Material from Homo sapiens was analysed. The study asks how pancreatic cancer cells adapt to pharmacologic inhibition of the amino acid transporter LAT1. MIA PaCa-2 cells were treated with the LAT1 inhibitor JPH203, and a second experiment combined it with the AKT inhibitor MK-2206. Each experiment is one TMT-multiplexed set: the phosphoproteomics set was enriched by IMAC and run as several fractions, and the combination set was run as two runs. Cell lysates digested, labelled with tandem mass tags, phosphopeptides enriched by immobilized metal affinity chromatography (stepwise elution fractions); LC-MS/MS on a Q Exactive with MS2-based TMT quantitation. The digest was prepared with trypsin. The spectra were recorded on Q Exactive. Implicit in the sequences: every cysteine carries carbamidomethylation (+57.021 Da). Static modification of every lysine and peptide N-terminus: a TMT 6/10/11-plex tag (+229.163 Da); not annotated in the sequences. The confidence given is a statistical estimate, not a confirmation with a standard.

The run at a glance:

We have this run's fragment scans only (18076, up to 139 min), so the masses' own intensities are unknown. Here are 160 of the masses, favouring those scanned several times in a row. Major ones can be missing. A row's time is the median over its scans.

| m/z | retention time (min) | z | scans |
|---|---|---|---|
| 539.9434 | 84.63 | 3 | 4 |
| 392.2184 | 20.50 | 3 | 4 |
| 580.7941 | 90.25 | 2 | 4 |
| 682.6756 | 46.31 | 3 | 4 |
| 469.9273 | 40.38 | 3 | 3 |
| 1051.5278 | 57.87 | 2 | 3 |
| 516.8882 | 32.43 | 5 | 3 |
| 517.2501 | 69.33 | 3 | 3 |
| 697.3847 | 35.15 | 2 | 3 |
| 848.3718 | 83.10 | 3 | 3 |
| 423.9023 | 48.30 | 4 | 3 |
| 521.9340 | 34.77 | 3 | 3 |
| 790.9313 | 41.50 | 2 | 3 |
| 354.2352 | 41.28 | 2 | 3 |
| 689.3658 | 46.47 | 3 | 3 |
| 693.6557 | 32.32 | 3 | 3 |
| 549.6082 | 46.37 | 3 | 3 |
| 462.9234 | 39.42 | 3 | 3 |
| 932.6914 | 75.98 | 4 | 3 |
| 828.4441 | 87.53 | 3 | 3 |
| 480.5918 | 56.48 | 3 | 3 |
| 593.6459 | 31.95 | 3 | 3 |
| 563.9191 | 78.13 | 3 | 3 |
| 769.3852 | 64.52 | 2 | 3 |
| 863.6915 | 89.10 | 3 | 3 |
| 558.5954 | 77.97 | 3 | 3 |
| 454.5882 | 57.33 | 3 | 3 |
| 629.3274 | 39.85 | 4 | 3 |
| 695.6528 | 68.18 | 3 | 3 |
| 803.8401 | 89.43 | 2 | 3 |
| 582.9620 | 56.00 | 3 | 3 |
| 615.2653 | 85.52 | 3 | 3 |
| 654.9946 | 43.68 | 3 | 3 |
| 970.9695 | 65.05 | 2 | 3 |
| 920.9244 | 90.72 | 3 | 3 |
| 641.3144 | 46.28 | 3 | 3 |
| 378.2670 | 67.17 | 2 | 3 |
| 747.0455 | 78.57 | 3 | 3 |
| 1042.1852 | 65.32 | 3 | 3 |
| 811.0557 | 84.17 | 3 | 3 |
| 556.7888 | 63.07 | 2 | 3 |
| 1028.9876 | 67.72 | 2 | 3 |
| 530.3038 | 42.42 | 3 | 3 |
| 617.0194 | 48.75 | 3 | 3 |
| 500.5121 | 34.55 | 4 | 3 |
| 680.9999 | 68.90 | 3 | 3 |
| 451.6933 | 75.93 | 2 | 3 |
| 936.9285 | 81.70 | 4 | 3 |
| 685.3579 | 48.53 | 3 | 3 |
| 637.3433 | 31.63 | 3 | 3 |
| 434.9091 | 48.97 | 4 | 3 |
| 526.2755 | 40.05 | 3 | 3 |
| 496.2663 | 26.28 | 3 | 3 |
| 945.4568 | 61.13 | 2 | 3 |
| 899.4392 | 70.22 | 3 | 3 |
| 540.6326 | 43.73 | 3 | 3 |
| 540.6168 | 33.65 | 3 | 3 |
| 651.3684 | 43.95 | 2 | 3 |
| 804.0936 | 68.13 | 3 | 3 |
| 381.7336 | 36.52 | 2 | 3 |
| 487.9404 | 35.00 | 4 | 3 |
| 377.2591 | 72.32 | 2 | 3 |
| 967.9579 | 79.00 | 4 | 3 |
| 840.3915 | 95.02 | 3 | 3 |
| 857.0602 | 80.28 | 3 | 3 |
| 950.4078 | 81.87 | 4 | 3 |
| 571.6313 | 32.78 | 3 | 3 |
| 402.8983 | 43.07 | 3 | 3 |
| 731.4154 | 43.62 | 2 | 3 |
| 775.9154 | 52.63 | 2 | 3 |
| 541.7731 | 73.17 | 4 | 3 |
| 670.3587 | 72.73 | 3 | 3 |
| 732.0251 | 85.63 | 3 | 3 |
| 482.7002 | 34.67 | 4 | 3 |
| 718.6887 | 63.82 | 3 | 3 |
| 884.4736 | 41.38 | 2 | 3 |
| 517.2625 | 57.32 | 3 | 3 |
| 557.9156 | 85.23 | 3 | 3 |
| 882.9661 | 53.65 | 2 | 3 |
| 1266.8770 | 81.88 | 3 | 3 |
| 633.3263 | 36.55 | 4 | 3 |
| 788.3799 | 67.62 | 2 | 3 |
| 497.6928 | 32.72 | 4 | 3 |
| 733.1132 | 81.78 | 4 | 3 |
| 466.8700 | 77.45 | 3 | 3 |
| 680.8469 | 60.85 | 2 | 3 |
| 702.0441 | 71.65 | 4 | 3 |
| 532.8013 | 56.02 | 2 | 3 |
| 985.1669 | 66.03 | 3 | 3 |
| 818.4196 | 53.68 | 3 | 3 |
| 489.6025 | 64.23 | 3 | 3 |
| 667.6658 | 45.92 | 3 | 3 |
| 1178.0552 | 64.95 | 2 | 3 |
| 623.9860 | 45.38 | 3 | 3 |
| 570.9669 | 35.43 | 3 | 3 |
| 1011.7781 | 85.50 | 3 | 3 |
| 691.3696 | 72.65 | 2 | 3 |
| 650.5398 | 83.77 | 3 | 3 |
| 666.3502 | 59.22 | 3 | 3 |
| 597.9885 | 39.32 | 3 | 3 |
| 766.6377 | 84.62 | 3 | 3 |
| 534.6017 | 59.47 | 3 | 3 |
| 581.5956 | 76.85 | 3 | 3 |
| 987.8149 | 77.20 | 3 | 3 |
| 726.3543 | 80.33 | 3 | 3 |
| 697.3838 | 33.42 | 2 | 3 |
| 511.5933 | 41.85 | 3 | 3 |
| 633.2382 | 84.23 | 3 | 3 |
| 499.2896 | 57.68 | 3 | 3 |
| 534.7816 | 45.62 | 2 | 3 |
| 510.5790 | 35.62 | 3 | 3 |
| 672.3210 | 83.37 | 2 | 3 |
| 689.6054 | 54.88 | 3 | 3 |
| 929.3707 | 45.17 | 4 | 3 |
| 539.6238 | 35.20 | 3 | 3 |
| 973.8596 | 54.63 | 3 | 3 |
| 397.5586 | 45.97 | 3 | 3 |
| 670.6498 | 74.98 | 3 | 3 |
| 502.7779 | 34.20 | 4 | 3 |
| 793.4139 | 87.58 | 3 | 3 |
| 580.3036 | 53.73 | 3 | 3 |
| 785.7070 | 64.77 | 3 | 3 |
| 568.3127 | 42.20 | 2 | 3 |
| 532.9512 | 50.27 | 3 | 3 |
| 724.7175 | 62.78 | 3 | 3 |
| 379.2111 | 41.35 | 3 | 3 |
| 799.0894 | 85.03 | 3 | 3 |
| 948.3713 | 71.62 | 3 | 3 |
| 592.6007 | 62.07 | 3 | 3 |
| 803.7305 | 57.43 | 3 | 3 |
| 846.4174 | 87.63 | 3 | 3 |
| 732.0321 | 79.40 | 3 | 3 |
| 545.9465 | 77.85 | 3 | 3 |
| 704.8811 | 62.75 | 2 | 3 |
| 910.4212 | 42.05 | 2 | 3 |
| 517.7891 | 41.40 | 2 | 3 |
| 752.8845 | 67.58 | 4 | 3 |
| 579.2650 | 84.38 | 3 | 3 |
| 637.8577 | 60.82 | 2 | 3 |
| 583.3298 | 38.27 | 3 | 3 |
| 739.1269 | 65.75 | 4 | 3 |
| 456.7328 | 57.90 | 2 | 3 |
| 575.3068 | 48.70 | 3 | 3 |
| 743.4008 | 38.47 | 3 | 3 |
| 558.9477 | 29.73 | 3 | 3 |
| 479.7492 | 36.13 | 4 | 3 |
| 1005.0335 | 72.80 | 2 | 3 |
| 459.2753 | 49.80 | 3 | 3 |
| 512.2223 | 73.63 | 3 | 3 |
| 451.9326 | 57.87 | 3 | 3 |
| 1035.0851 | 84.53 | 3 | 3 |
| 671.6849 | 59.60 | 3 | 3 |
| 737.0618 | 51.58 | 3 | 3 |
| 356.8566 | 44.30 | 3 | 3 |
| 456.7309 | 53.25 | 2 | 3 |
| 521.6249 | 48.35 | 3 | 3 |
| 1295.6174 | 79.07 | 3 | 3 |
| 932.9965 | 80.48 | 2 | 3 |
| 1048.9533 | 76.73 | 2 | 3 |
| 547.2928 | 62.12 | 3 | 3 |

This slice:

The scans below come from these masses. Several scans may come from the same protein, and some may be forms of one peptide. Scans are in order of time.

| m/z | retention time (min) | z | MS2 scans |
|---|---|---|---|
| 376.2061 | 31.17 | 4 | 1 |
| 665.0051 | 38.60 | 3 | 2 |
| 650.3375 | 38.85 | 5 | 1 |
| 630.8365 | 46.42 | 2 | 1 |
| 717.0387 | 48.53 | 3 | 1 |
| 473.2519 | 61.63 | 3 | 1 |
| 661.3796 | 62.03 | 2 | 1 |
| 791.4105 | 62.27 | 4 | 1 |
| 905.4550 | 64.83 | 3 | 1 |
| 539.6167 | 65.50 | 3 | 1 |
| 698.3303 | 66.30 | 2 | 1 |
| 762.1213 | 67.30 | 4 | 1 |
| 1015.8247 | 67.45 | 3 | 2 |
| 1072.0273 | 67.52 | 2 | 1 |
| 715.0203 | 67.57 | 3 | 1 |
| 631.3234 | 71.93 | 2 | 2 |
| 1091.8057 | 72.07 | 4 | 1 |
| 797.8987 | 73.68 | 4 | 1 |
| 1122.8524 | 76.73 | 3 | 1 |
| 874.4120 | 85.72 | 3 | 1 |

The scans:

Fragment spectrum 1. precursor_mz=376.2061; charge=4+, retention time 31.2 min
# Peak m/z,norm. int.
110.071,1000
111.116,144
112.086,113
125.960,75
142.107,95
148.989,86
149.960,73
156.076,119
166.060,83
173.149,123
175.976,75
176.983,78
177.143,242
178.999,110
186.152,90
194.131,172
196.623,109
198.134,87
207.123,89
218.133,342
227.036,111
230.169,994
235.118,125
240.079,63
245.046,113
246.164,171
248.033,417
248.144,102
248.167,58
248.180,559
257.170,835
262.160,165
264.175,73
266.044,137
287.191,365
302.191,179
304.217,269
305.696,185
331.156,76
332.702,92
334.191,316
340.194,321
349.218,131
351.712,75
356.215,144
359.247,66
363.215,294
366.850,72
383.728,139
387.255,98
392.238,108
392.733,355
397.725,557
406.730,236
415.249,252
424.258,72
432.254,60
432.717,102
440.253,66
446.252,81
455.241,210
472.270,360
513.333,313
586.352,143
Best match: GQGPRS[Phospho]PHK
How sure: 0.99
Protein: Nucleolar protein 9 (NOP9, Q86U38)
Peak labels:
m/z 110.071: immonium H
m/z 230.169: intact tag
m/z 257.170: y(2)++
m/z 397.725: b(6)-H3PO4++
m/z 287.191: b(1)
m/z 472.270: b(3)
m/z 513.333: y(2)
m/z 363.215: b(5)++
m/z 415.249: b(2)
m/z 455.241: b(3)-NH3
m/z 305.696: y(3)++
m/z 112.086: immonium R-NH3
m/z 387.255: a(2)
m/z 446.252: b(7)-H3PO4++
m/z 351.712: prec-H3PO4++++
m/z 359.247: y(1)-NH3

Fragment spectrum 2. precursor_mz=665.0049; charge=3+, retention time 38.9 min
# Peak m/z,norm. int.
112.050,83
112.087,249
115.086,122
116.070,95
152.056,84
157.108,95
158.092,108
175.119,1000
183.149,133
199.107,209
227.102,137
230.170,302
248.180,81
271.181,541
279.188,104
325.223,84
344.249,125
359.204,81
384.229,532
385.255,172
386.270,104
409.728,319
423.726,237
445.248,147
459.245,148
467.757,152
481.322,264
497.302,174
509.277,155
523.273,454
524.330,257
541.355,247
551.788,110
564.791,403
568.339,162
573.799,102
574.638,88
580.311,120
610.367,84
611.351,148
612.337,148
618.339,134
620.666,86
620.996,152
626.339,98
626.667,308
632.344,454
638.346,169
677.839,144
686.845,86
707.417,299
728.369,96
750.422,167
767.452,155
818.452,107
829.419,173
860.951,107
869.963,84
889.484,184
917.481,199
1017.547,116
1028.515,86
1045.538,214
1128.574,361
Best match: RQACTAQT[Phospho]PEPLRR
How sure: 0.99
Protein: Ras GTPase-activating-like protein IQGAP3 (IQGAP3, Q86VI3)
Peak labels:
m/z 175.119: y(1)
m/z 271.181: y(4)++
m/z 384.229: y(6)++
m/z 523.273: b(7)++
m/z 632.344: prec-H3PO4+++
m/z 564.791: b(8)-H3PO4++
m/z 1128.574: b(8)-H3PO4
m/z 230.170: intact tag
m/z 524.330: y(4)-NH3
m/z 112.087: immonium R-NH3
m/z 541.355: y(4)
m/z 423.726: b(5)++
m/z 1045.538: b(7)
m/z 199.107: internal PE-CO
m/z 917.481: b(6)
m/z 889.484: a(6)
m/z 497.302: b(2)-NH3
m/z 829.419: b(5)-NH3
m/z 750.422: y(6)-NH3
m/z 568.339: b(3)-NH3
m/z 767.452: y(6)
m/z 459.245: b(6)++
m/z 677.839: b(10)-H3PO4++
m/z 227.102: internal PE
m/z 1017.547: a(7)
m/z 158.092: y(1)-NH3
m/z 860.951: b(13)-H3PO4++
m/z 386.270: b(1)
m/z 728.369: b(4)-NH3
m/z 157.108: y(1)-H2O
m/z 1028.515: b(7)-NH3

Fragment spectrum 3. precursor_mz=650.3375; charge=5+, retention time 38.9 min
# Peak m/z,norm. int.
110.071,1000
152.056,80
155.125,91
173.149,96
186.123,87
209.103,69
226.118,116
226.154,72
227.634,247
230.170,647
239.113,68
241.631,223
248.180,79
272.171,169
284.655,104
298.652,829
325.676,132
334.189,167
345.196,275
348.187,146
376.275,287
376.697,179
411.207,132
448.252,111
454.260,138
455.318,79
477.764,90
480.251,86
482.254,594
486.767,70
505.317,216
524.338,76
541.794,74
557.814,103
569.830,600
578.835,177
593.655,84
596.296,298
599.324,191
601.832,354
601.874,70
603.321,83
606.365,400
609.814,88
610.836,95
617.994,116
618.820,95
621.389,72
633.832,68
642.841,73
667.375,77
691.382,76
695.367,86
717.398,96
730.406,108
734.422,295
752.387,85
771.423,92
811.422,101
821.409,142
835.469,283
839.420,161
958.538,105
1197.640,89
Best match: DHNVGS[Phospho]PPKSPTHASPQHTQTEK
How sure: 0.45
Other contenders: DHNVGSPPKS[Phospho]PTHASPQHTQTEK (prob. 0.40); DHNVGSPPKSPTHAS[Phospho]PQHTQTEK (prob. 0.10)
Protein: Bridge-like lipid transfer protein family member 3B (BLTP3B, A0JNW5)
Peak labels for the leading candidate:
m/z 110.071: immonium H
m/z 298.652: b(3)++
m/z 230.170: intact tag
m/z 482.254: b(2)
m/z 606.365: y(3)
m/z 596.296: b(3)
m/z 734.422: y(4)
m/z 376.275: y(1)
m/z 835.469: y(5)
m/z 345.196: b(1)
m/z 241.631: b(2)++
m/z 505.317: y(2)
m/z 599.324: y(8)++
m/z 376.697: b(5)++
m/z 348.187: b(4)++
m/z 821.409: b(6)-H3PO4
m/z 454.260: a(2)
m/z 411.207: b(6)-H3PO4++
m/z 226.118: internal PQ
m/z 730.406: b(10)-H3PO4++
m/z 717.398: y(4)-NH3
m/z 477.764: y(6)-H2O++
m/z 1197.640: y(8)
m/z 695.367: b(4)
m/z 752.387: b(5)
m/z 455.318: internal PK
m/z 667.375: a(4)
m/z 541.794: y(7)-H2O++
m/z 642.841: y(9)++
m/z 486.767: y(6)++
m/z 209.103: internal HA
m/z 633.832: y(9)-H2O++
m/z 239.113: internal TH

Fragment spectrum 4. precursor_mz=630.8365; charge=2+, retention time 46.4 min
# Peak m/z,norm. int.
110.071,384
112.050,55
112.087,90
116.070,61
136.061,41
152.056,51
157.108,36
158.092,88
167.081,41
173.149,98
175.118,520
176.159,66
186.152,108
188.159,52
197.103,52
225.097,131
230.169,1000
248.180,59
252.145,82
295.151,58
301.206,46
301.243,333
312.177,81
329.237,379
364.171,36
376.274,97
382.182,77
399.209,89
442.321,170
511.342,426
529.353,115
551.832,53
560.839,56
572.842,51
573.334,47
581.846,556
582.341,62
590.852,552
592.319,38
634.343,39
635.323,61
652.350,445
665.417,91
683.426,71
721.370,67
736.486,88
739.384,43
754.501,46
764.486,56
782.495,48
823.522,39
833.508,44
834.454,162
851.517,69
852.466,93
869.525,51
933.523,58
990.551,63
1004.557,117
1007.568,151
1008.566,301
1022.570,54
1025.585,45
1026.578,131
Best match: VLS[Phospho]PGVSHR
How sure: 0.99
Protein: Mediator of DNA damage checkpoint protein 1 (MDC1, Q14676)
Peak labels:
m/z 230.169: intact tag
m/z 581.846: prec-H3PO4++
m/z 175.118: y(1)
m/z 652.350: y(6)
m/z 511.342: b(3)-H3PO4
m/z 110.071: immonium H
m/z 329.237: b(1)
m/z 301.243: a(1)
m/z 442.321: b(2)
m/z 834.454: y(8)-H3PO4
m/z 225.097: internal SH
m/z 665.417: b(5)-H3PO4
m/z 112.087: immonium R-NH3
m/z 399.209: y(3)
m/z 158.092: y(1)-NH3
m/z 312.177: y(2)
m/z 382.182: y(3)-NH3
m/z 851.517: b(7)-H3PO4
m/z 721.370: y(7)-H3PO4
m/z 635.323: y(6)-NH3
m/z 295.151: y(2)-NH3
m/z 764.486: b(6)-H3PO4
m/z 197.103: internal SH-CO
m/z 634.343: y(6)-H2O
m/z 157.108: y(1)-H2O

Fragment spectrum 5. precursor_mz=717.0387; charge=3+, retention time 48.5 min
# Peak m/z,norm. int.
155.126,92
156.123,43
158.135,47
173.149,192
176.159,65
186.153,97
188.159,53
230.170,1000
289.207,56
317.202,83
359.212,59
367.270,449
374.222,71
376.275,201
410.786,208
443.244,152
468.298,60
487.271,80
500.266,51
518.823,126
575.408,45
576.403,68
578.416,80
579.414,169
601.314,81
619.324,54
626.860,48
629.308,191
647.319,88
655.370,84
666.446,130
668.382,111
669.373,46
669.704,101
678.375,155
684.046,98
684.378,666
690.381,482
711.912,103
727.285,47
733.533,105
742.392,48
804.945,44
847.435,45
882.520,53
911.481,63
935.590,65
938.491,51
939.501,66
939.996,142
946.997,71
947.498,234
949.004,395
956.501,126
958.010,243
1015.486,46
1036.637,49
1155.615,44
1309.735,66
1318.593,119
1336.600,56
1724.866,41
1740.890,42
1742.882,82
Best match: SGS[Phospho]GEIGSETSDKK
How sure: 0.99
Protein: Bridge-like lipid transfer protein family member 3B (BLTP3B, A0JNW5)
Peak labels:
m/z 230.170: intact tag
m/z 684.378: prec-H3PO4+++
m/z 367.270: y(2)++
m/z 376.275: y(1)
m/z 629.308: b(5)-H3PO4
m/z 443.244: b(3)-H3PO4
m/z 518.823: y(5)++
m/z 1318.593: b(12)-H3PO4
m/z 733.533: y(2)
m/z 711.912: y(9)++
m/z 655.370: y(8)++
m/z 317.202: b(1)
m/z 374.222: b(2)
m/z 1309.735: y(8)
m/z 935.590: y(4)
m/z 468.298: y(4)++
m/z 289.207: a(1)
m/z 500.266: b(4)-H3PO4
m/z 1036.637: y(5)
m/z 626.860: y(7)++
m/z 742.392: b(6)-H3PO4
m/z 727.285: b(5)
m/z 1015.486: b(9)-H3PO4
m/z 804.945: y(11)++

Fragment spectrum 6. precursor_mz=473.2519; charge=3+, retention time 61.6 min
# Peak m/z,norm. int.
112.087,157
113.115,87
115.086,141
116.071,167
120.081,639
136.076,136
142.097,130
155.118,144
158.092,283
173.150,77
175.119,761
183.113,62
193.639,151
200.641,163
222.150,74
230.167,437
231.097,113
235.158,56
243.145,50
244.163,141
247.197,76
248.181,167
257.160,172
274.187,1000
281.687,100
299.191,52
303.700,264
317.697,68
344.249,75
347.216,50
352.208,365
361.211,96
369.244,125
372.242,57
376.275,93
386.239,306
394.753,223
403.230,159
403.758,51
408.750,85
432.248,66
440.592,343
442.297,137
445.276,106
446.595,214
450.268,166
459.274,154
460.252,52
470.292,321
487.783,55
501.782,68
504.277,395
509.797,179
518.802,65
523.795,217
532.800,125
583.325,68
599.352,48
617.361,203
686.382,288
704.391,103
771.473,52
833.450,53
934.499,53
Best match: RTFS[Phospho]LTEVR
How sure: 0.99
Protein: Chromosome-associated kinesin KIF4A (KIF4A, O95239)
Peak labels:
m/z 274.187: y(2)
m/z 175.119: y(1)
m/z 120.081: immonium F
m/z 504.277: y(4)
m/z 352.208: b(4)-H3PO4++
m/z 440.592: prec-H3PO4+++
m/z 470.292: b(2)-NH3
m/z 686.382: y(6)-H3PO4
m/z 158.092: y(1)-NH3
m/z 523.795: b(7)-H3PO4++
m/z 617.361: y(5)
m/z 257.160: y(2)-NH3
m/z 403.230: y(3)
m/z 112.087: immonium R-NH3
m/z 459.274: b(6)-H3PO4++
m/z 193.639: b(1)++
m/z 244.163: b(2)++
m/z 231.097: internal TE
m/z 408.750: b(5)-H3PO4++
m/z 317.697: b(3)++
m/z 235.158: b(2)-H2O++
m/z 833.450: y(7)-H3PO4
m/z 934.499: y(8)-H3PO4
m/z 599.352: y(5)-H2O

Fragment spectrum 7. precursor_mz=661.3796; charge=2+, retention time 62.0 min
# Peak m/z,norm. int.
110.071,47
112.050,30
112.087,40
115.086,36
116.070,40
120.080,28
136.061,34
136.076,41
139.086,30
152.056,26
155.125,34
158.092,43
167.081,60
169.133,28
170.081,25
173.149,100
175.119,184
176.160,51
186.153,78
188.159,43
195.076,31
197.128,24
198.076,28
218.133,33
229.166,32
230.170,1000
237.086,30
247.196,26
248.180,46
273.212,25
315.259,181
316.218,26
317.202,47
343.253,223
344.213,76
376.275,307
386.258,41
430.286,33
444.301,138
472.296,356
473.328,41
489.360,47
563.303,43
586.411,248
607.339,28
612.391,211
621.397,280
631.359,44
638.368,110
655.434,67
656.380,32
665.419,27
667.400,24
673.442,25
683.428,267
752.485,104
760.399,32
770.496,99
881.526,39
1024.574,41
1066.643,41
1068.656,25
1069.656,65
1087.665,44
Best match: LEPS[Phospho]PLK
How sure: 0.75
Other contenders: IEPS[Phospho]PLK (prob. 0.15)
Protein: Ankyrin-2 (ANK2, Q01484) (or a close relative)
Peak labels for the leading candidate:
m/z 230.170: intact tag
m/z 472.296: b(2)
m/z 376.275: y(1)
m/z 586.411: y(3)
m/z 343.253: b(1)
m/z 612.391: prec-H3PO4++
m/z 315.259: a(1)
m/z 444.301: a(2)
m/z 638.368: b(4)-H3PO4
m/z 752.485: y(5)-H3PO4
m/z 655.434: y(4)-H3PO4
m/z 489.360: y(2)
m/z 881.526: y(6)-H3PO4

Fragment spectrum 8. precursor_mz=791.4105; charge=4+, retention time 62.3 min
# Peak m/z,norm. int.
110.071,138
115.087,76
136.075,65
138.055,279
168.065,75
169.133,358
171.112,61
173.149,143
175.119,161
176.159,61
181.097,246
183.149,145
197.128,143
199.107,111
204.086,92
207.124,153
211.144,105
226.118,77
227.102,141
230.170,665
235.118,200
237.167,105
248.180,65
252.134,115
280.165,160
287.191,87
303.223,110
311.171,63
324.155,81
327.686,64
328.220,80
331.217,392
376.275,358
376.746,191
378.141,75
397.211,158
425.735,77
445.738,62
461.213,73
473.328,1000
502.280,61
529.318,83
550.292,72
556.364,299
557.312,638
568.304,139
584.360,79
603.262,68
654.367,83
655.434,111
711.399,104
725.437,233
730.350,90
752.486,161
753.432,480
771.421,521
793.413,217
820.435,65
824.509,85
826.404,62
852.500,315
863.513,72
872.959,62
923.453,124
Best match: TPEPVVPTAPEPHPTTSTDQPVT[Phospho]PK with an M+1 precursor
How sure: 0.90
Protein: Mediator of DNA damage checkpoint protein 1 (MDC1, Q14676)
Peak labels:
m/z 473.328: y(2)
m/z 230.170: intact tag
m/z 557.312: b(3)
m/z 753.432: b(5)
m/z 331.217: b(1)
m/z 169.133: internal PV-CO
m/z 376.275: y(1)
m/z 852.500: b(6)
m/z 556.364: y(3)-H3PO4
m/z 181.097: internal PT-H2O
m/z 725.437: a(5)
m/z 235.118: internal PH
m/z 376.746: y(5)-H3PO4++
m/z 752.486: y(5)-H3PO4
m/z 207.124: internal PH-CO
m/z 197.128: internal PV
m/z 227.102: internal PE
m/z 110.071: immonium H
m/z 199.107: internal PT
m/z 655.434: y(4)-H3PO4
m/z 303.223: a(1)
m/z 237.167: y(2)++
m/z 824.509: a(6)
m/z 654.367: b(4)
m/z 529.318: a(3)
m/z 324.155: internal PEP
m/z 328.220: y(4)-H3PO4++
m/z 425.735: y(5)++
m/z 226.118: internal QP
m/z 378.141: internal PVT[Phospho]
m/z 461.213: internal PEPH
m/z 603.262: internal PTTSTD
m/z 171.112: internal PT-CO

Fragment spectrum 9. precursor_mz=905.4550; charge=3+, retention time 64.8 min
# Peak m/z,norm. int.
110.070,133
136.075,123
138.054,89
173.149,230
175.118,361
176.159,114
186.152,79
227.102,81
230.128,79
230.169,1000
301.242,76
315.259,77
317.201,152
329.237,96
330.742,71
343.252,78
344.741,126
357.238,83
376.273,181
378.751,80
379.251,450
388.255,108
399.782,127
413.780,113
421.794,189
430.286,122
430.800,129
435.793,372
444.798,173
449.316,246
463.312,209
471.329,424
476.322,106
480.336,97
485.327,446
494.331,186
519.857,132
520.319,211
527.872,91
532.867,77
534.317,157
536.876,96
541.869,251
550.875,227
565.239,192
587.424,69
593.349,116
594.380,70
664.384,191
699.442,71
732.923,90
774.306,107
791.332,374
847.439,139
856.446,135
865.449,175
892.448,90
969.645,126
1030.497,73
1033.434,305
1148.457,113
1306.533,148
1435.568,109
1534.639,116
Best match: KTS[Phospho]LVIVESADNQPETCER
How sure: 0.95
Protein: Ankyrin-2 (ANK2, Q01484)
Peak labels:
m/z 230.169: intact tag
m/z 379.251: b(3)-H3PO4++
m/z 485.327: b(5)-H3PO4++
m/z 791.332: y(6)
m/z 435.793: b(4)-H3PO4++
m/z 175.118: y(1)
m/z 1033.434: y(8)
m/z 541.869: b(6)-H3PO4++
m/z 565.239: y(4)
m/z 534.317: b(5)++
m/z 1306.533: y(11)
m/z 969.645: b(5)-H3PO4
m/z 344.741: b(2)++
m/z 1534.639: y(13)
m/z 1148.457: y(9)
m/z 1435.568: y(12)
m/z 774.306: y(6)-NH3
m/z 699.442: b(9)-H3PO4++
m/z 587.424: b(1)

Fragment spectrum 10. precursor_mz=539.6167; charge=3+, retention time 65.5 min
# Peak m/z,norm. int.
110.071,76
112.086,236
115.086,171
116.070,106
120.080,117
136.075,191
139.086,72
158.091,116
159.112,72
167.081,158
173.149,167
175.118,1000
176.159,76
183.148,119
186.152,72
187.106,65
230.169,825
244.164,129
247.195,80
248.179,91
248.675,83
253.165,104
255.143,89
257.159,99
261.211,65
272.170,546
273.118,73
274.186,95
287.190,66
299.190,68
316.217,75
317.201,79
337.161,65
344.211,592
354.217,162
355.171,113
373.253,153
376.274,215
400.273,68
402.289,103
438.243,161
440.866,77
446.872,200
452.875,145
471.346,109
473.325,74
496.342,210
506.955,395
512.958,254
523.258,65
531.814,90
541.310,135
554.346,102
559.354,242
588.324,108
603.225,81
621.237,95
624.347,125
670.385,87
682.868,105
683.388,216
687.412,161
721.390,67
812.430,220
Best match: NPLEELRPS[Phospho]PR
How sure: 0.99
Protein: Tastin (TROAP, Q12815)
Peak labels:
m/z 175.118: y(1)
m/z 230.169: intact tag
m/z 344.211: b(1)
m/z 272.170: y(2)
m/z 506.955: prec-H3PO4+++
m/z 112.086: immonium R-NH3
m/z 812.430: b(5)
m/z 683.388: b(4)
m/z 354.217: y(6)-H3PO4++
m/z 438.243: y(4)-H3PO4
m/z 541.310: b(7)++
m/z 624.347: b(9)-H3PO4++
m/z 158.091: y(1)-NH3
m/z 588.324: y(10)-H3PO4++
m/z 554.346: b(3)
m/z 255.143: y(2)-NH3
m/z 316.217: a(1)

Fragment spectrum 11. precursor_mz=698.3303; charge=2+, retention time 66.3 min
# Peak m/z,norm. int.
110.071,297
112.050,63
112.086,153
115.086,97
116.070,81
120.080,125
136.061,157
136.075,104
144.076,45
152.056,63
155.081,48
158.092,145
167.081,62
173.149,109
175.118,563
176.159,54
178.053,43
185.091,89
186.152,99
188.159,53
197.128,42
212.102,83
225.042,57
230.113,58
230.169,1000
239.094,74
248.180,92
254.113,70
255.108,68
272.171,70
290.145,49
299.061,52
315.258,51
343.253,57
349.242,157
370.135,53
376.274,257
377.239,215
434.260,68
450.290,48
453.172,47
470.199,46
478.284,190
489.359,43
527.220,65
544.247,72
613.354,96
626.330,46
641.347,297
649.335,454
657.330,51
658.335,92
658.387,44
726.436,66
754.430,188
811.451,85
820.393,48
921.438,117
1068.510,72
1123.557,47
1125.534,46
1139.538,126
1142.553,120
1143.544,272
Best match: FTYLGS[Phospho]QDR
How sure: 0.99
Protein: Zinc finger CCCH-type antiviral protein 1 (ZC3HAV1, Q7Z2W4)
Peak labels:
m/z 230.169: intact tag
m/z 175.118: y(1)
m/z 649.335: prec-H3PO4++
m/z 641.347: b(3)
m/z 377.239: b(1)
m/z 478.284: b(2)
m/z 754.430: b(4)
m/z 349.242: a(1)
m/z 112.086: immonium R-NH3
m/z 158.092: y(1)-NH3
m/z 120.080: immonium F
m/z 921.438: y(8)-H3PO4
m/z 136.075: immonium Y
m/z 613.354: a(3)
m/z 811.451: b(5)
m/z 544.247: y(5)-H3PO4
m/z 726.436: a(4)
m/z 657.330: y(6)-H3PO4
m/z 290.145: y(2)
m/z 820.393: y(7)-H3PO4
m/z 450.290: a(2)
m/z 1123.557: b(8)-H3PO4

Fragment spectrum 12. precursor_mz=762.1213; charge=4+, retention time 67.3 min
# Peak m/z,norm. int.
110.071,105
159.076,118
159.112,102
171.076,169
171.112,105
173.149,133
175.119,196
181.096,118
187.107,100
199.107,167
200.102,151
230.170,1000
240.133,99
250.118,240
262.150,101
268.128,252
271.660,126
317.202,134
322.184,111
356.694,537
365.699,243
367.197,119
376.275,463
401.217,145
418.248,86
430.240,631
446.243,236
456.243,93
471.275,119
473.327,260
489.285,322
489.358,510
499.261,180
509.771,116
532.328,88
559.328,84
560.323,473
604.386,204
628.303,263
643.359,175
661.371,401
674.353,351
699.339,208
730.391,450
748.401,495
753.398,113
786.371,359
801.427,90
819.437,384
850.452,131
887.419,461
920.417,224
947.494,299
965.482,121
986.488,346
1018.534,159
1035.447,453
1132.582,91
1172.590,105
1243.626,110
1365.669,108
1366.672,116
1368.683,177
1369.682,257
Best match: GTTATSAQANSTPTSVASVVTSAES[Phospho]PASR
How sure: 0.99
Protein: Transcriptional repressor p66-alpha (GATAD2A, Q86YP4)
Peak labels:
m/z 230.170: intact tag
m/z 430.240: y(4)
m/z 748.401: b(6)
m/z 560.323: b(4)
m/z 887.419: y(9)-H3PO4
m/z 730.391: b(6)-H2O
m/z 661.371: b(5)
m/z 819.437: b(7)
m/z 786.371: y(8)-H3PO4
m/z 986.488: y(10)-H3PO4
m/z 489.285: b(3)
m/z 947.494: b(8)
m/z 628.303: y(6)-H3PO4
m/z 699.339: y(7)-H3PO4
m/z 175.119: y(1)
m/z 499.261: y(5)-H3PO4
m/z 643.359: b(5)-H2O
m/z 199.107: internal TP
m/z 1018.534: b(9)
m/z 200.102: internal AQ
m/z 965.482: y(20)-H3PO4++
m/z 471.275: b(3)-H2O
m/z 159.076: internal SA
m/z 181.096: internal TP-H2O
m/z 1243.626: y(13)-H3PO4
m/z 171.112: internal VA
m/z 1172.590: y(12)-H3PO4
m/z 159.112: internal SV-CO
m/z 262.150: y(2)
m/z 187.107: internal SV
m/z 456.243: internal PTSVA
m/z 1132.582: b(10)
m/z 801.427: b(7)-H2O
m/z 532.328: a(4)

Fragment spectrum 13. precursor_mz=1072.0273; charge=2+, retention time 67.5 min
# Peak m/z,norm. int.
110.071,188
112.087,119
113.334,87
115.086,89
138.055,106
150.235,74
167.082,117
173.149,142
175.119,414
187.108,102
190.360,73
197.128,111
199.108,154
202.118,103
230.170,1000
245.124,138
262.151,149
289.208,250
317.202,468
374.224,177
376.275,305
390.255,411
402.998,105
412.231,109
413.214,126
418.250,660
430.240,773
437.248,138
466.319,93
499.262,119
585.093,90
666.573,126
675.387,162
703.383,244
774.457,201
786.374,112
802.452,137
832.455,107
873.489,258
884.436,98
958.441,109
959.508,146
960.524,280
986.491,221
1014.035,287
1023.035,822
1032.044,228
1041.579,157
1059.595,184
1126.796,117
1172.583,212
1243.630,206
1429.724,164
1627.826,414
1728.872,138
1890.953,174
Relative to scan 12, this peptide measures about 902.42 Da lighter. The peaks in common include that scan's y(1), y(2) and y(4).
Best match: STPTSVASVVTSAES[Phospho]PASR
How sure: 0.98
Protein: Transcriptional repressor p66-alpha (GATAD2A, Q86YP4)
Peak labels:
m/z 230.170: intact tag
m/z 1023.035: prec-H3PO4++
m/z 430.240: y(4)
m/z 418.250: b(2)
m/z 317.202: b(1)
m/z 1627.826: y(17)-H3PO4
m/z 175.119: y(1)
m/z 390.255: a(2)
m/z 960.524: b(8)
m/z 873.489: b(7)
m/z 289.208: a(1)
m/z 703.383: b(5)
m/z 986.491: y(10)-H3PO4
m/z 1172.583: y(12)-H3PO4
m/z 1243.630: y(13)-H3PO4
m/z 774.457: a(6)
m/z 1059.595: b(9)
m/z 1429.724: y(15)-H3PO4
m/z 675.387: a(5)
m/z 1041.579: b(9)-H2O
m/z 199.108: internal TP
m/z 262.151: y(2)
m/z 245.124: y(2)-NH3
m/z 1728.872: y(18)-H3PO4
m/z 802.452: b(6)
m/z 413.214: y(4)-NH3
m/z 112.087: immonium R-NH3
m/z 499.262: y(5)-H3PO4
m/z 786.374: y(8)-H3PO4
m/z 412.231: y(4)-H2O
m/z 187.108: internal SV

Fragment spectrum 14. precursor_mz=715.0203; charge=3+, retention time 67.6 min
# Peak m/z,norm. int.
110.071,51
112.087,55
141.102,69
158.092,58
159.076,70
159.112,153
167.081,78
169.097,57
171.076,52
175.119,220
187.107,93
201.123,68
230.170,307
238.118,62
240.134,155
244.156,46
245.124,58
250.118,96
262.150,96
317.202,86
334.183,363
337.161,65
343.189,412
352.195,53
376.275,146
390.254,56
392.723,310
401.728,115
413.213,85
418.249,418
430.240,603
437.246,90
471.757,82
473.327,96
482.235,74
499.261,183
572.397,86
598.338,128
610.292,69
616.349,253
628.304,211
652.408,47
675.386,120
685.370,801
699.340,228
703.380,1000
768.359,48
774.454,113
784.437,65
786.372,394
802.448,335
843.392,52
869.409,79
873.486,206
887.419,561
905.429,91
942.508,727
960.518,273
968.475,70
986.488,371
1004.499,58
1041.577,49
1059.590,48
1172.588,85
Same neutral mass as scan 13, at another charge and at about the same time. Recurring here: that scan's b(5), b(6), b(7), b(8), b(9), y(1), y(2) and y(4).
Best match: STPTSVASVVTSAES[Phospho]PASR
How sure: 0.99
Protein: Transcriptional repressor p66-alpha (GATAD2A, Q86YP4)
Peak labels:
m/z 703.380: b(5)
m/z 685.370: b(5)-H2O
m/z 942.508: b(8)-H2O
m/z 430.240: y(4)
m/z 887.419: y(9)-H3PO4
m/z 418.249: b(2)
m/z 786.372: y(8)-H3PO4
m/z 986.488: y(10)-H3PO4
m/z 802.448: b(6)
m/z 230.170: intact tag
m/z 960.518: b(8)
m/z 616.349: b(4)
m/z 699.340: y(7)-H3PO4
m/z 175.119: y(1)
m/z 628.304: y(6)-H3PO4
m/z 873.486: b(7)
m/z 499.261: y(5)-H3PO4
m/z 159.112: internal SV-CO
m/z 598.338: b(4)-H2O
m/z 675.386: a(5)
m/z 774.454: a(6)
m/z 262.150: y(2)
m/z 187.107: internal SV
m/z 317.202: b(1)
m/z 1172.588: y(12)-H3PO4
m/z 413.213: y(4)-NH3
m/z 159.076: internal AS
m/z 141.102: internal PA-CO
m/z 201.123: internal VT
m/z 784.437: b(6)-H2O
m/z 245.124: y(2)-NH3
m/z 158.092: y(1)-NH3
m/z 169.097: internal PA
m/z 390.254: a(2)
m/z 112.087: immonium R-NH3
m/z 1041.577: b(9)-H2O
m/z 1059.590: b(9)

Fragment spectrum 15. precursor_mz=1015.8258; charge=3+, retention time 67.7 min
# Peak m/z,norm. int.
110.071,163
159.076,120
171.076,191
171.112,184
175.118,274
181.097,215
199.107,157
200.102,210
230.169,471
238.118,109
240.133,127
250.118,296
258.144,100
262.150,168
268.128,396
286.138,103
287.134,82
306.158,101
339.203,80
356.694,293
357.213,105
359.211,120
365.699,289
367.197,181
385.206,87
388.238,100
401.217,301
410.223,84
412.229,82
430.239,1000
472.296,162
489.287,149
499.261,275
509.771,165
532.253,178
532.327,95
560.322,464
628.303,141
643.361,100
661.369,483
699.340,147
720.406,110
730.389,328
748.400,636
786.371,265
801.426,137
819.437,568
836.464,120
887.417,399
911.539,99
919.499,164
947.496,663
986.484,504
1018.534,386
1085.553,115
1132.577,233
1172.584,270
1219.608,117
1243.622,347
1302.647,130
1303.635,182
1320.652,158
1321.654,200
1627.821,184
The same neutral mass as scan 12, at another charge and at about the same time. Recurring here: that scan's b(6), b(7), b(8), b(9), b(10), y(1), y(2) and y(4).
Best match: GTTATSAQANSTPTSVASVVTSAES[Phospho]PASR
How sure: 0.99
Protein: Transcriptional repressor p66-alpha (GATAD2A, Q86YP4)
Peak labels:
m/z 430.239: y(4)
m/z 947.496: b(8)
m/z 748.400: b(6)
m/z 819.437: b(7)
m/z 986.484: y(10)-H3PO4
m/z 661.369: b(5)
m/z 230.169: intact tag
m/z 560.322: b(4)
m/z 887.417: y(9)-H3PO4
m/z 268.128: internal STP-H2O
m/z 1018.534: b(9)
m/z 1243.622: y(13)-H3PO4
m/z 730.389: b(6)-H2O
m/z 499.261: y(5)-H3PO4
m/z 175.118: y(1)
m/z 1172.584: y(12)-H3PO4
m/z 786.371: y(8)-H3PO4
m/z 1132.577: b(10)
m/z 181.097: internal TP-H2O
m/z 200.102: internal AQ
m/z 1321.654: b(12) 13C
m/z 1627.821: y(17)-H3PO4
m/z 171.112: internal VA
m/z 1303.635: b(12)-NH3
m/z 262.150: y(2)
m/z 919.499: a(8)
m/z 1320.652: b(12)
m/z 199.107: internal TP
m/z 489.287: b(3)
m/z 699.340: y(7)-H3PO4
m/z 628.303: y(6)-H3PO4
m/z 801.426: b(7)-H2O
m/z 1302.647: b(12)-H2O
m/z 240.133: internal SVA-H2O
m/z 159.076: internal SA
m/z 1219.608: b(11)
m/z 1085.553: y(11)-H3PO4
m/z 720.406: a(6)
m/z 357.213: internal VASV
m/z 286.138: internal STP
m/z 643.361: b(5)-H2O
m/z 388.238: b(2)
m/z 258.144: internal SVA
m/z 532.327: a(4)
m/z 385.206: internal PTSV
m/z 287.134: internal SAQ
m/z 412.229: y(4)-H2O

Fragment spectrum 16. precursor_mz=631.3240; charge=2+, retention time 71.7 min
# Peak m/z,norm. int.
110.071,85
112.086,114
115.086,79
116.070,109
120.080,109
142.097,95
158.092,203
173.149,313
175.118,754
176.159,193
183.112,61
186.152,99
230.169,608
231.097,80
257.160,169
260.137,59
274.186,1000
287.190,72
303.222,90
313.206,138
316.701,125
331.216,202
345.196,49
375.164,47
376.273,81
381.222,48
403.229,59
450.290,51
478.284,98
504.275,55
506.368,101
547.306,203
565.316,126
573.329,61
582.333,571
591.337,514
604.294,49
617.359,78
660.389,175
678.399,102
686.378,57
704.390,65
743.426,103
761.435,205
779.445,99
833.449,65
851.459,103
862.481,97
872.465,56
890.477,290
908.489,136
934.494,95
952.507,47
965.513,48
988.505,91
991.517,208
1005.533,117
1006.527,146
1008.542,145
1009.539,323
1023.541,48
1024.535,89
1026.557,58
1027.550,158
Relative to scan 6, the neutral mass is about 156.10 Da lighter. Recurring here: that scan's y(1), y(2), y(3), y(4) and y(5).
Best match: TFS[Phospho]LTEVR
How sure: 0.80
Other contenders: TFSLT[Phospho]EVR (prob. 0.15)
Protein: Chromosome-associated kinesin KIF4A (KIF4A, O95239)
Peak labels for the leading candidate:
m/z 274.186: y(2)
m/z 175.118: y(1)
m/z 230.169: intact tag
m/z 582.333: prec-H3PO4++
m/z 890.477: b(6)-H3PO4
m/z 761.435: b(5)-H3PO4
m/z 158.092: y(1)-NH3
m/z 547.306: b(3)-H3PO4
m/z 331.216: b(1)
m/z 660.389: b(4)-H3PO4
m/z 257.160: y(2)-NH3
m/z 112.086: immonium R-NH3
m/z 120.080: immonium F
m/z 478.284: b(2)
m/z 303.222: a(1)
m/z 231.097: internal TE
m/z 617.359: y(5)
m/z 833.449: y(7)-H3PO4
m/z 403.229: y(3)
m/z 686.378: y(6)-H3PO4
m/z 504.275: y(4)
m/z 450.290: a(2)

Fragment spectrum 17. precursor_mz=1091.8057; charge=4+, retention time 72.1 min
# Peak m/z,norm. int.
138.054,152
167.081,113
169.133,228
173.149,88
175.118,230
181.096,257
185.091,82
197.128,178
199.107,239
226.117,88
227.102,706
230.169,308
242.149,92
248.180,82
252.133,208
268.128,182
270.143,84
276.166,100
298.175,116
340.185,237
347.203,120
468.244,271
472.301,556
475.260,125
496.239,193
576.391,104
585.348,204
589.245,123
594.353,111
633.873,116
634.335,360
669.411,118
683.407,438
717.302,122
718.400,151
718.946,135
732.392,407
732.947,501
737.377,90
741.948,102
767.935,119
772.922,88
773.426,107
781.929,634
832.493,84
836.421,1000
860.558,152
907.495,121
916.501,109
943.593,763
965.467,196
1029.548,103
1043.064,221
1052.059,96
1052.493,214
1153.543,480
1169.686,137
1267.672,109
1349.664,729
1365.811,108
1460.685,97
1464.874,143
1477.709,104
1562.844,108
Best match: SSVKT[Phospho]PEPVVPTAPELQPSTSTDQPVTSEPTYQATR
How sure: 0.95
Protein: Mediator of DNA damage checkpoint protein 1 (MDC1, Q14676)
Peak labels:
m/z 836.421: y(7)
m/z 943.593: b(5)-H3PO4
m/z 1349.664: y(12)
m/z 227.102: internal PE
m/z 781.929: b(10)++
m/z 472.301: b(5)-H3PO4++
m/z 732.947: b(10)-H3PO4++
m/z 1153.543: y(10)
m/z 683.407: b(9)-H3PO4++
m/z 732.392: b(9)++
m/z 634.335: b(7)++
m/z 230.169: intact tag
m/z 468.244: internal PELQ
m/z 181.096: internal PT-H2O
m/z 199.107: internal PT
m/z 340.185: internal PEL
m/z 175.118: y(1)
m/z 169.133: internal PV-CO
m/z 1052.493: y(9)
m/z 252.133: internal PTA-H2O
m/z 585.348: b(7)-H3PO4++
m/z 965.467: y(8)
m/z 496.239: internal PTAPE
m/z 197.128: internal PV
m/z 860.558: b(4)
m/z 1464.874: b(10)-H3PO4
m/z 1169.686: b(7)-H3PO4
m/z 475.260: y(4)
m/z 589.245: internal PSTSTD
m/z 907.495: b(13)-H2O++
m/z 347.203: y(3)
m/z 633.873: b(8)-H3PO4++
m/z 298.175: internal VPT
m/z 167.081: internal PS-H2O
m/z 1267.672: b(7)
m/z 916.501: b(13)++
m/z 1365.811: b(9)-H3PO4
m/z 1562.844: b(10)
m/z 773.426: b(10)-NH3++
m/z 1477.709: y(13)
m/z 1029.548: b(15)++
m/z 276.166: y(2)
m/z 1460.685: y(13)-NH3
m/z 242.149: internal LQ
m/z 772.922: b(10)-H2O++
m/z 226.117: internal QP
m/z 270.143: internal PTA
m/z 185.091: internal PS

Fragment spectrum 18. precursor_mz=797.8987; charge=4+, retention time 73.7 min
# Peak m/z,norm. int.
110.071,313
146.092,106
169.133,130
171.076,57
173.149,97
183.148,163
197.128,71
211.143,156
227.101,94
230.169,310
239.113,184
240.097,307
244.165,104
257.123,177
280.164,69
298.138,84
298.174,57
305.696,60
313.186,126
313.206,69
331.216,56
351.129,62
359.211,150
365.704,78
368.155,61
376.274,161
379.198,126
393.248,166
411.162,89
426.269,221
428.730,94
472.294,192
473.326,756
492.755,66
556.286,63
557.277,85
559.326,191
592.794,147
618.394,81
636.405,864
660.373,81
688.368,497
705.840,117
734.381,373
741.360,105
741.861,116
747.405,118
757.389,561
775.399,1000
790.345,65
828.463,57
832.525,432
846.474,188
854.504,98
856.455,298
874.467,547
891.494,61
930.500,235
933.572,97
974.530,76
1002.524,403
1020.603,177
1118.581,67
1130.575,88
Best match: TRQDGS[Phospho]QEAPEAPLSSELEPFHPK
How sure: 0.99
Protein: Mediator of DNA damage checkpoint protein 1 (MDC1, Q14676)
Peak labels:
m/z 473.326: y(2)
m/z 110.071: immonium H
m/z 230.169: intact tag
m/z 376.274: y(1)
m/z 592.794: b(9)-H3PO4++
m/z 705.840: b(11)-H3PO4++
m/z 741.861: b(12)-H3PO4++ 13C
m/z 741.360: b(12)-H3PO4++
m/z 244.165: b(2)++
m/z 854.504: y(5)
m/z 428.730: b(6)-H3PO4++
m/z 557.277: b(8)-H3PO4++
m/z 298.138: internal EAP
m/z 365.704: b(4)++
m/z 280.164: internal PLS-H2O
m/z 492.755: b(7)-H3PO4++
m/z 790.345: b(12)++
m/z 305.696: y(3)++
m/z 298.174: internal PLS
m/z 331.216: b(1)

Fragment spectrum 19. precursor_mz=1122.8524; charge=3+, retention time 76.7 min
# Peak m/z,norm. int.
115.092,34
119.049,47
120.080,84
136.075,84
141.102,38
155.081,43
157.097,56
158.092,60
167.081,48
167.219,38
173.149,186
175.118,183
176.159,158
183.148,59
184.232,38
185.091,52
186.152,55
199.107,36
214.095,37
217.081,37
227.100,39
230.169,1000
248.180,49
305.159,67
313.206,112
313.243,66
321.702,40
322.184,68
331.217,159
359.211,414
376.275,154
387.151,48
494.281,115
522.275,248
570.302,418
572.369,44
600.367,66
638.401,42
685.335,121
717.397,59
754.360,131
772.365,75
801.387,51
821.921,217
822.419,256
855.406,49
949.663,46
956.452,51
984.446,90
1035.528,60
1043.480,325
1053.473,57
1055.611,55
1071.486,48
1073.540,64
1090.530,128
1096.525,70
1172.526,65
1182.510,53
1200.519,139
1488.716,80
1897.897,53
Best match: EYYS[Phospho]TESEPLTNGGQKPSSSDTFFR with an M+1 precursor
How sure: 0.75
Other contenders: EYYST[Phospho]ESEPLTN[Deamidated]GGQKPSSSDTFFR (prob. 0.15)
Protein: Bridge-like lipid transfer protein family member 3B (BLTP3B, A0JNW5)
Peak labels for the leading candidate:
m/z 230.169: intact tag
m/z 570.302: y(4)
m/z 359.211: b(1)
m/z 1043.480: y(9)
m/z 822.419: y(13)++ 13C
m/z 522.275: b(2)
m/z 821.921: y(13)++
m/z 175.118: y(1)
m/z 331.217: a(1)
m/z 1200.519: b(8)-H3PO4
m/z 754.360: b(4)-H3PO4
m/z 1090.530: y(18)-NH3++
m/z 685.335: b(3)
m/z 494.281: a(2)
m/z 984.446: b(6)-H3PO4
m/z 120.080: immonium F
m/z 136.075: immonium Y
m/z 772.365: y(6)
m/z 322.184: y(2)
m/z 305.159: y(2)-NH3
m/z 600.367: internal GGQK
m/z 158.092: y(1)-NH3
m/z 157.097: internal PS-CO
m/z 185.091: internal PS
m/z 855.406: b(5)-H3PO4
m/z 167.081: internal PS-H2O
m/z 1071.486: b(7)-H3PO4
m/z 227.100: internal EP
m/z 217.081: internal ES
m/z 199.107: internal EP-CO

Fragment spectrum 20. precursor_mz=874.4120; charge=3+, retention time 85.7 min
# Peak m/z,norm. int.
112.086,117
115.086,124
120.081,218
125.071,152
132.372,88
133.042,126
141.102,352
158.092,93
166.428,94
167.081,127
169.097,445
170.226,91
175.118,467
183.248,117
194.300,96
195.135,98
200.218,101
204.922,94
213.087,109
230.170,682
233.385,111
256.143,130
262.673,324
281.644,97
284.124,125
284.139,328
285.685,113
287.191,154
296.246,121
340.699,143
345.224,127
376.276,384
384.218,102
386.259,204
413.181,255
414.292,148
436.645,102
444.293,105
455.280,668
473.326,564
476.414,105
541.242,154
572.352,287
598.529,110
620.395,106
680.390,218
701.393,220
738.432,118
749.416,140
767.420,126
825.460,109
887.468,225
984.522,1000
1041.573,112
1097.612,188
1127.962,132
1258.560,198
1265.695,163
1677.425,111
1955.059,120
Best match: GVS[Phospho]PQSCSEDPALPWEQVAVR
How sure: 0.99
Protein: Tastin (TROAP, Q12815)
Peak labels:
m/z 984.522: y(8)
m/z 230.170: intact tag
m/z 455.280: b(3)-H3PO4
m/z 175.118: y(1)
m/z 572.352: y(5)
m/z 413.181: internal PWE
m/z 887.468: y(7)
m/z 701.393: y(6)
m/z 680.390: b(5)-H3PO4
m/z 386.259: b(2)
m/z 1258.560: b(10)-H3PO4
m/z 1097.612: y(9)
m/z 1265.695: y(11)
m/z 541.242: internal PWEQ
m/z 287.191: b(1)
m/z 345.224: y(3)
m/z 767.420: b(6)-H3PO4
m/z 133.042: immonium C(cam)
m/z 284.124: internal DPA
m/z 112.086: immonium R-NH3
m/z 444.293: y(4)
m/z 158.092: y(1)-NH3

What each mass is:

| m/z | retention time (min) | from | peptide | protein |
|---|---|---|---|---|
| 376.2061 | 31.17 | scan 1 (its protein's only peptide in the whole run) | GQGPRS[Phospho]PHK | NOP9 (rests on one peptide) |
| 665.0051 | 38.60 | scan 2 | RQACTAQT[Phospho]PEPLRR | IQGAP3 |
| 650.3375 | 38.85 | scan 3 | DHNVGS[Phospho]PPKSPTHASPQHTQTEK (site uncertain) | BLTP3B |
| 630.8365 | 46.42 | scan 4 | VLS[Phospho]PGVSHR | MDC1 |
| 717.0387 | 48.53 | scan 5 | SGS[Phospho]GEIGSETSDKK | BLTP3B |
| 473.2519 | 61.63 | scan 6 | RTFS[Phospho]LTEVR | KIF4A |
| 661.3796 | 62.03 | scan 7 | LEPS[Phospho]PLK (I or L uncertain) | ANK2 (or a close relative) |
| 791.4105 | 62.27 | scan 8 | TPEPVVPTAPEPHPTTSTDQPVT[Phospho]PK with an M+1 precursor | MDC1 |
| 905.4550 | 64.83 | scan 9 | KTS[Phospho]LVIVESADNQPETCER | ANK2 |
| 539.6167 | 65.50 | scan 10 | NPLEELRPS[Phospho]PR | TROAP |
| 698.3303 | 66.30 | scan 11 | FTYLGS[Phospho]QDR | ZC3HAV1 |
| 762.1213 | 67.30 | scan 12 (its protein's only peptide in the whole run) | GTTATSAQANSTPTSVASVVTSAES[Phospho]PASR | GATAD2A (rests on one peptide) |
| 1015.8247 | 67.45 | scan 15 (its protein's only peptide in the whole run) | GTTATSAQANSTPTSVASVVTSAES[Phospho]PASR | GATAD2A (rests on one peptide) |
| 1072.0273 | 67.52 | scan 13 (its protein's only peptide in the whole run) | STPTSVASVVTSAES[Phospho]PASR | GATAD2A (rests on one peptide) |
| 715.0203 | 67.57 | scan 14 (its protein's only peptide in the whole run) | STPTSVASVVTSAES[Phospho]PASR | GATAD2A (rests on one peptide) |
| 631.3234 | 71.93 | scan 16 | TFS[Phospho]LTEVR (site uncertain) | KIF4A |
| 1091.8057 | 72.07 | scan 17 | SSVKT[Phospho]PEPVVPTAPELQPSTSTDQPVTSEPTYQATR | MDC1 |
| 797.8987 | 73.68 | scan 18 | TRQDGS[Phospho]QEAPEAPLSSELEPFHPK | MDC1 |
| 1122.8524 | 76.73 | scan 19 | EYYS[Phospho]TESEPLTNGGQKPSSSDTFFR with an M+1 precursor (modification uncertain) | BLTP3B |
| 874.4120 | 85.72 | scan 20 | GVS[Phospho]PQSCSEDPALPWEQVAVR | TROAP |

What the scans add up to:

- Scans 3, 5 and 19: 3 peptides of Bridge-like lipid transfer protein family member 3B (BLTP3B, A0JNW5). These scans cover residues 409-431, 771-795 and 987-1000 of its 1464 residues.
- Scans 4, 8, 17 and 18: 4 peptides of Mediator of DNA damage checkpoint protein 1 (MDC1, Q14676). These scans cover residues 106-114, 1081-1104, 1235-1270 and 1608-1632 of its 2089 residues.
- Scans 6 and 16: 2 peptides of Chromosome-associated kinesin KIF4A (KIF4A, O95239). These scans cover residues 798-806 of its 1232 residues.
- Scans 7 and 9: 2 peptides of Ankyrin-2 (ANK2, Q01484). These scans cover residues 2455-2461 and 3843-3861 of its 3957 residues. 1 of the peptides could also come from a close relative.
- Scans 10 and 20: 2 peptides of Tastin (TROAP, Q12815). These scans cover residues 90-100 and 374-394 of its 778 residues.
- Scans 12, 13, 14 and 15: 2 peptides of Transcriptional repressor p66-alpha (GATAD2A, Q86YP4). These scans cover residues 316-344 of its 633 residues.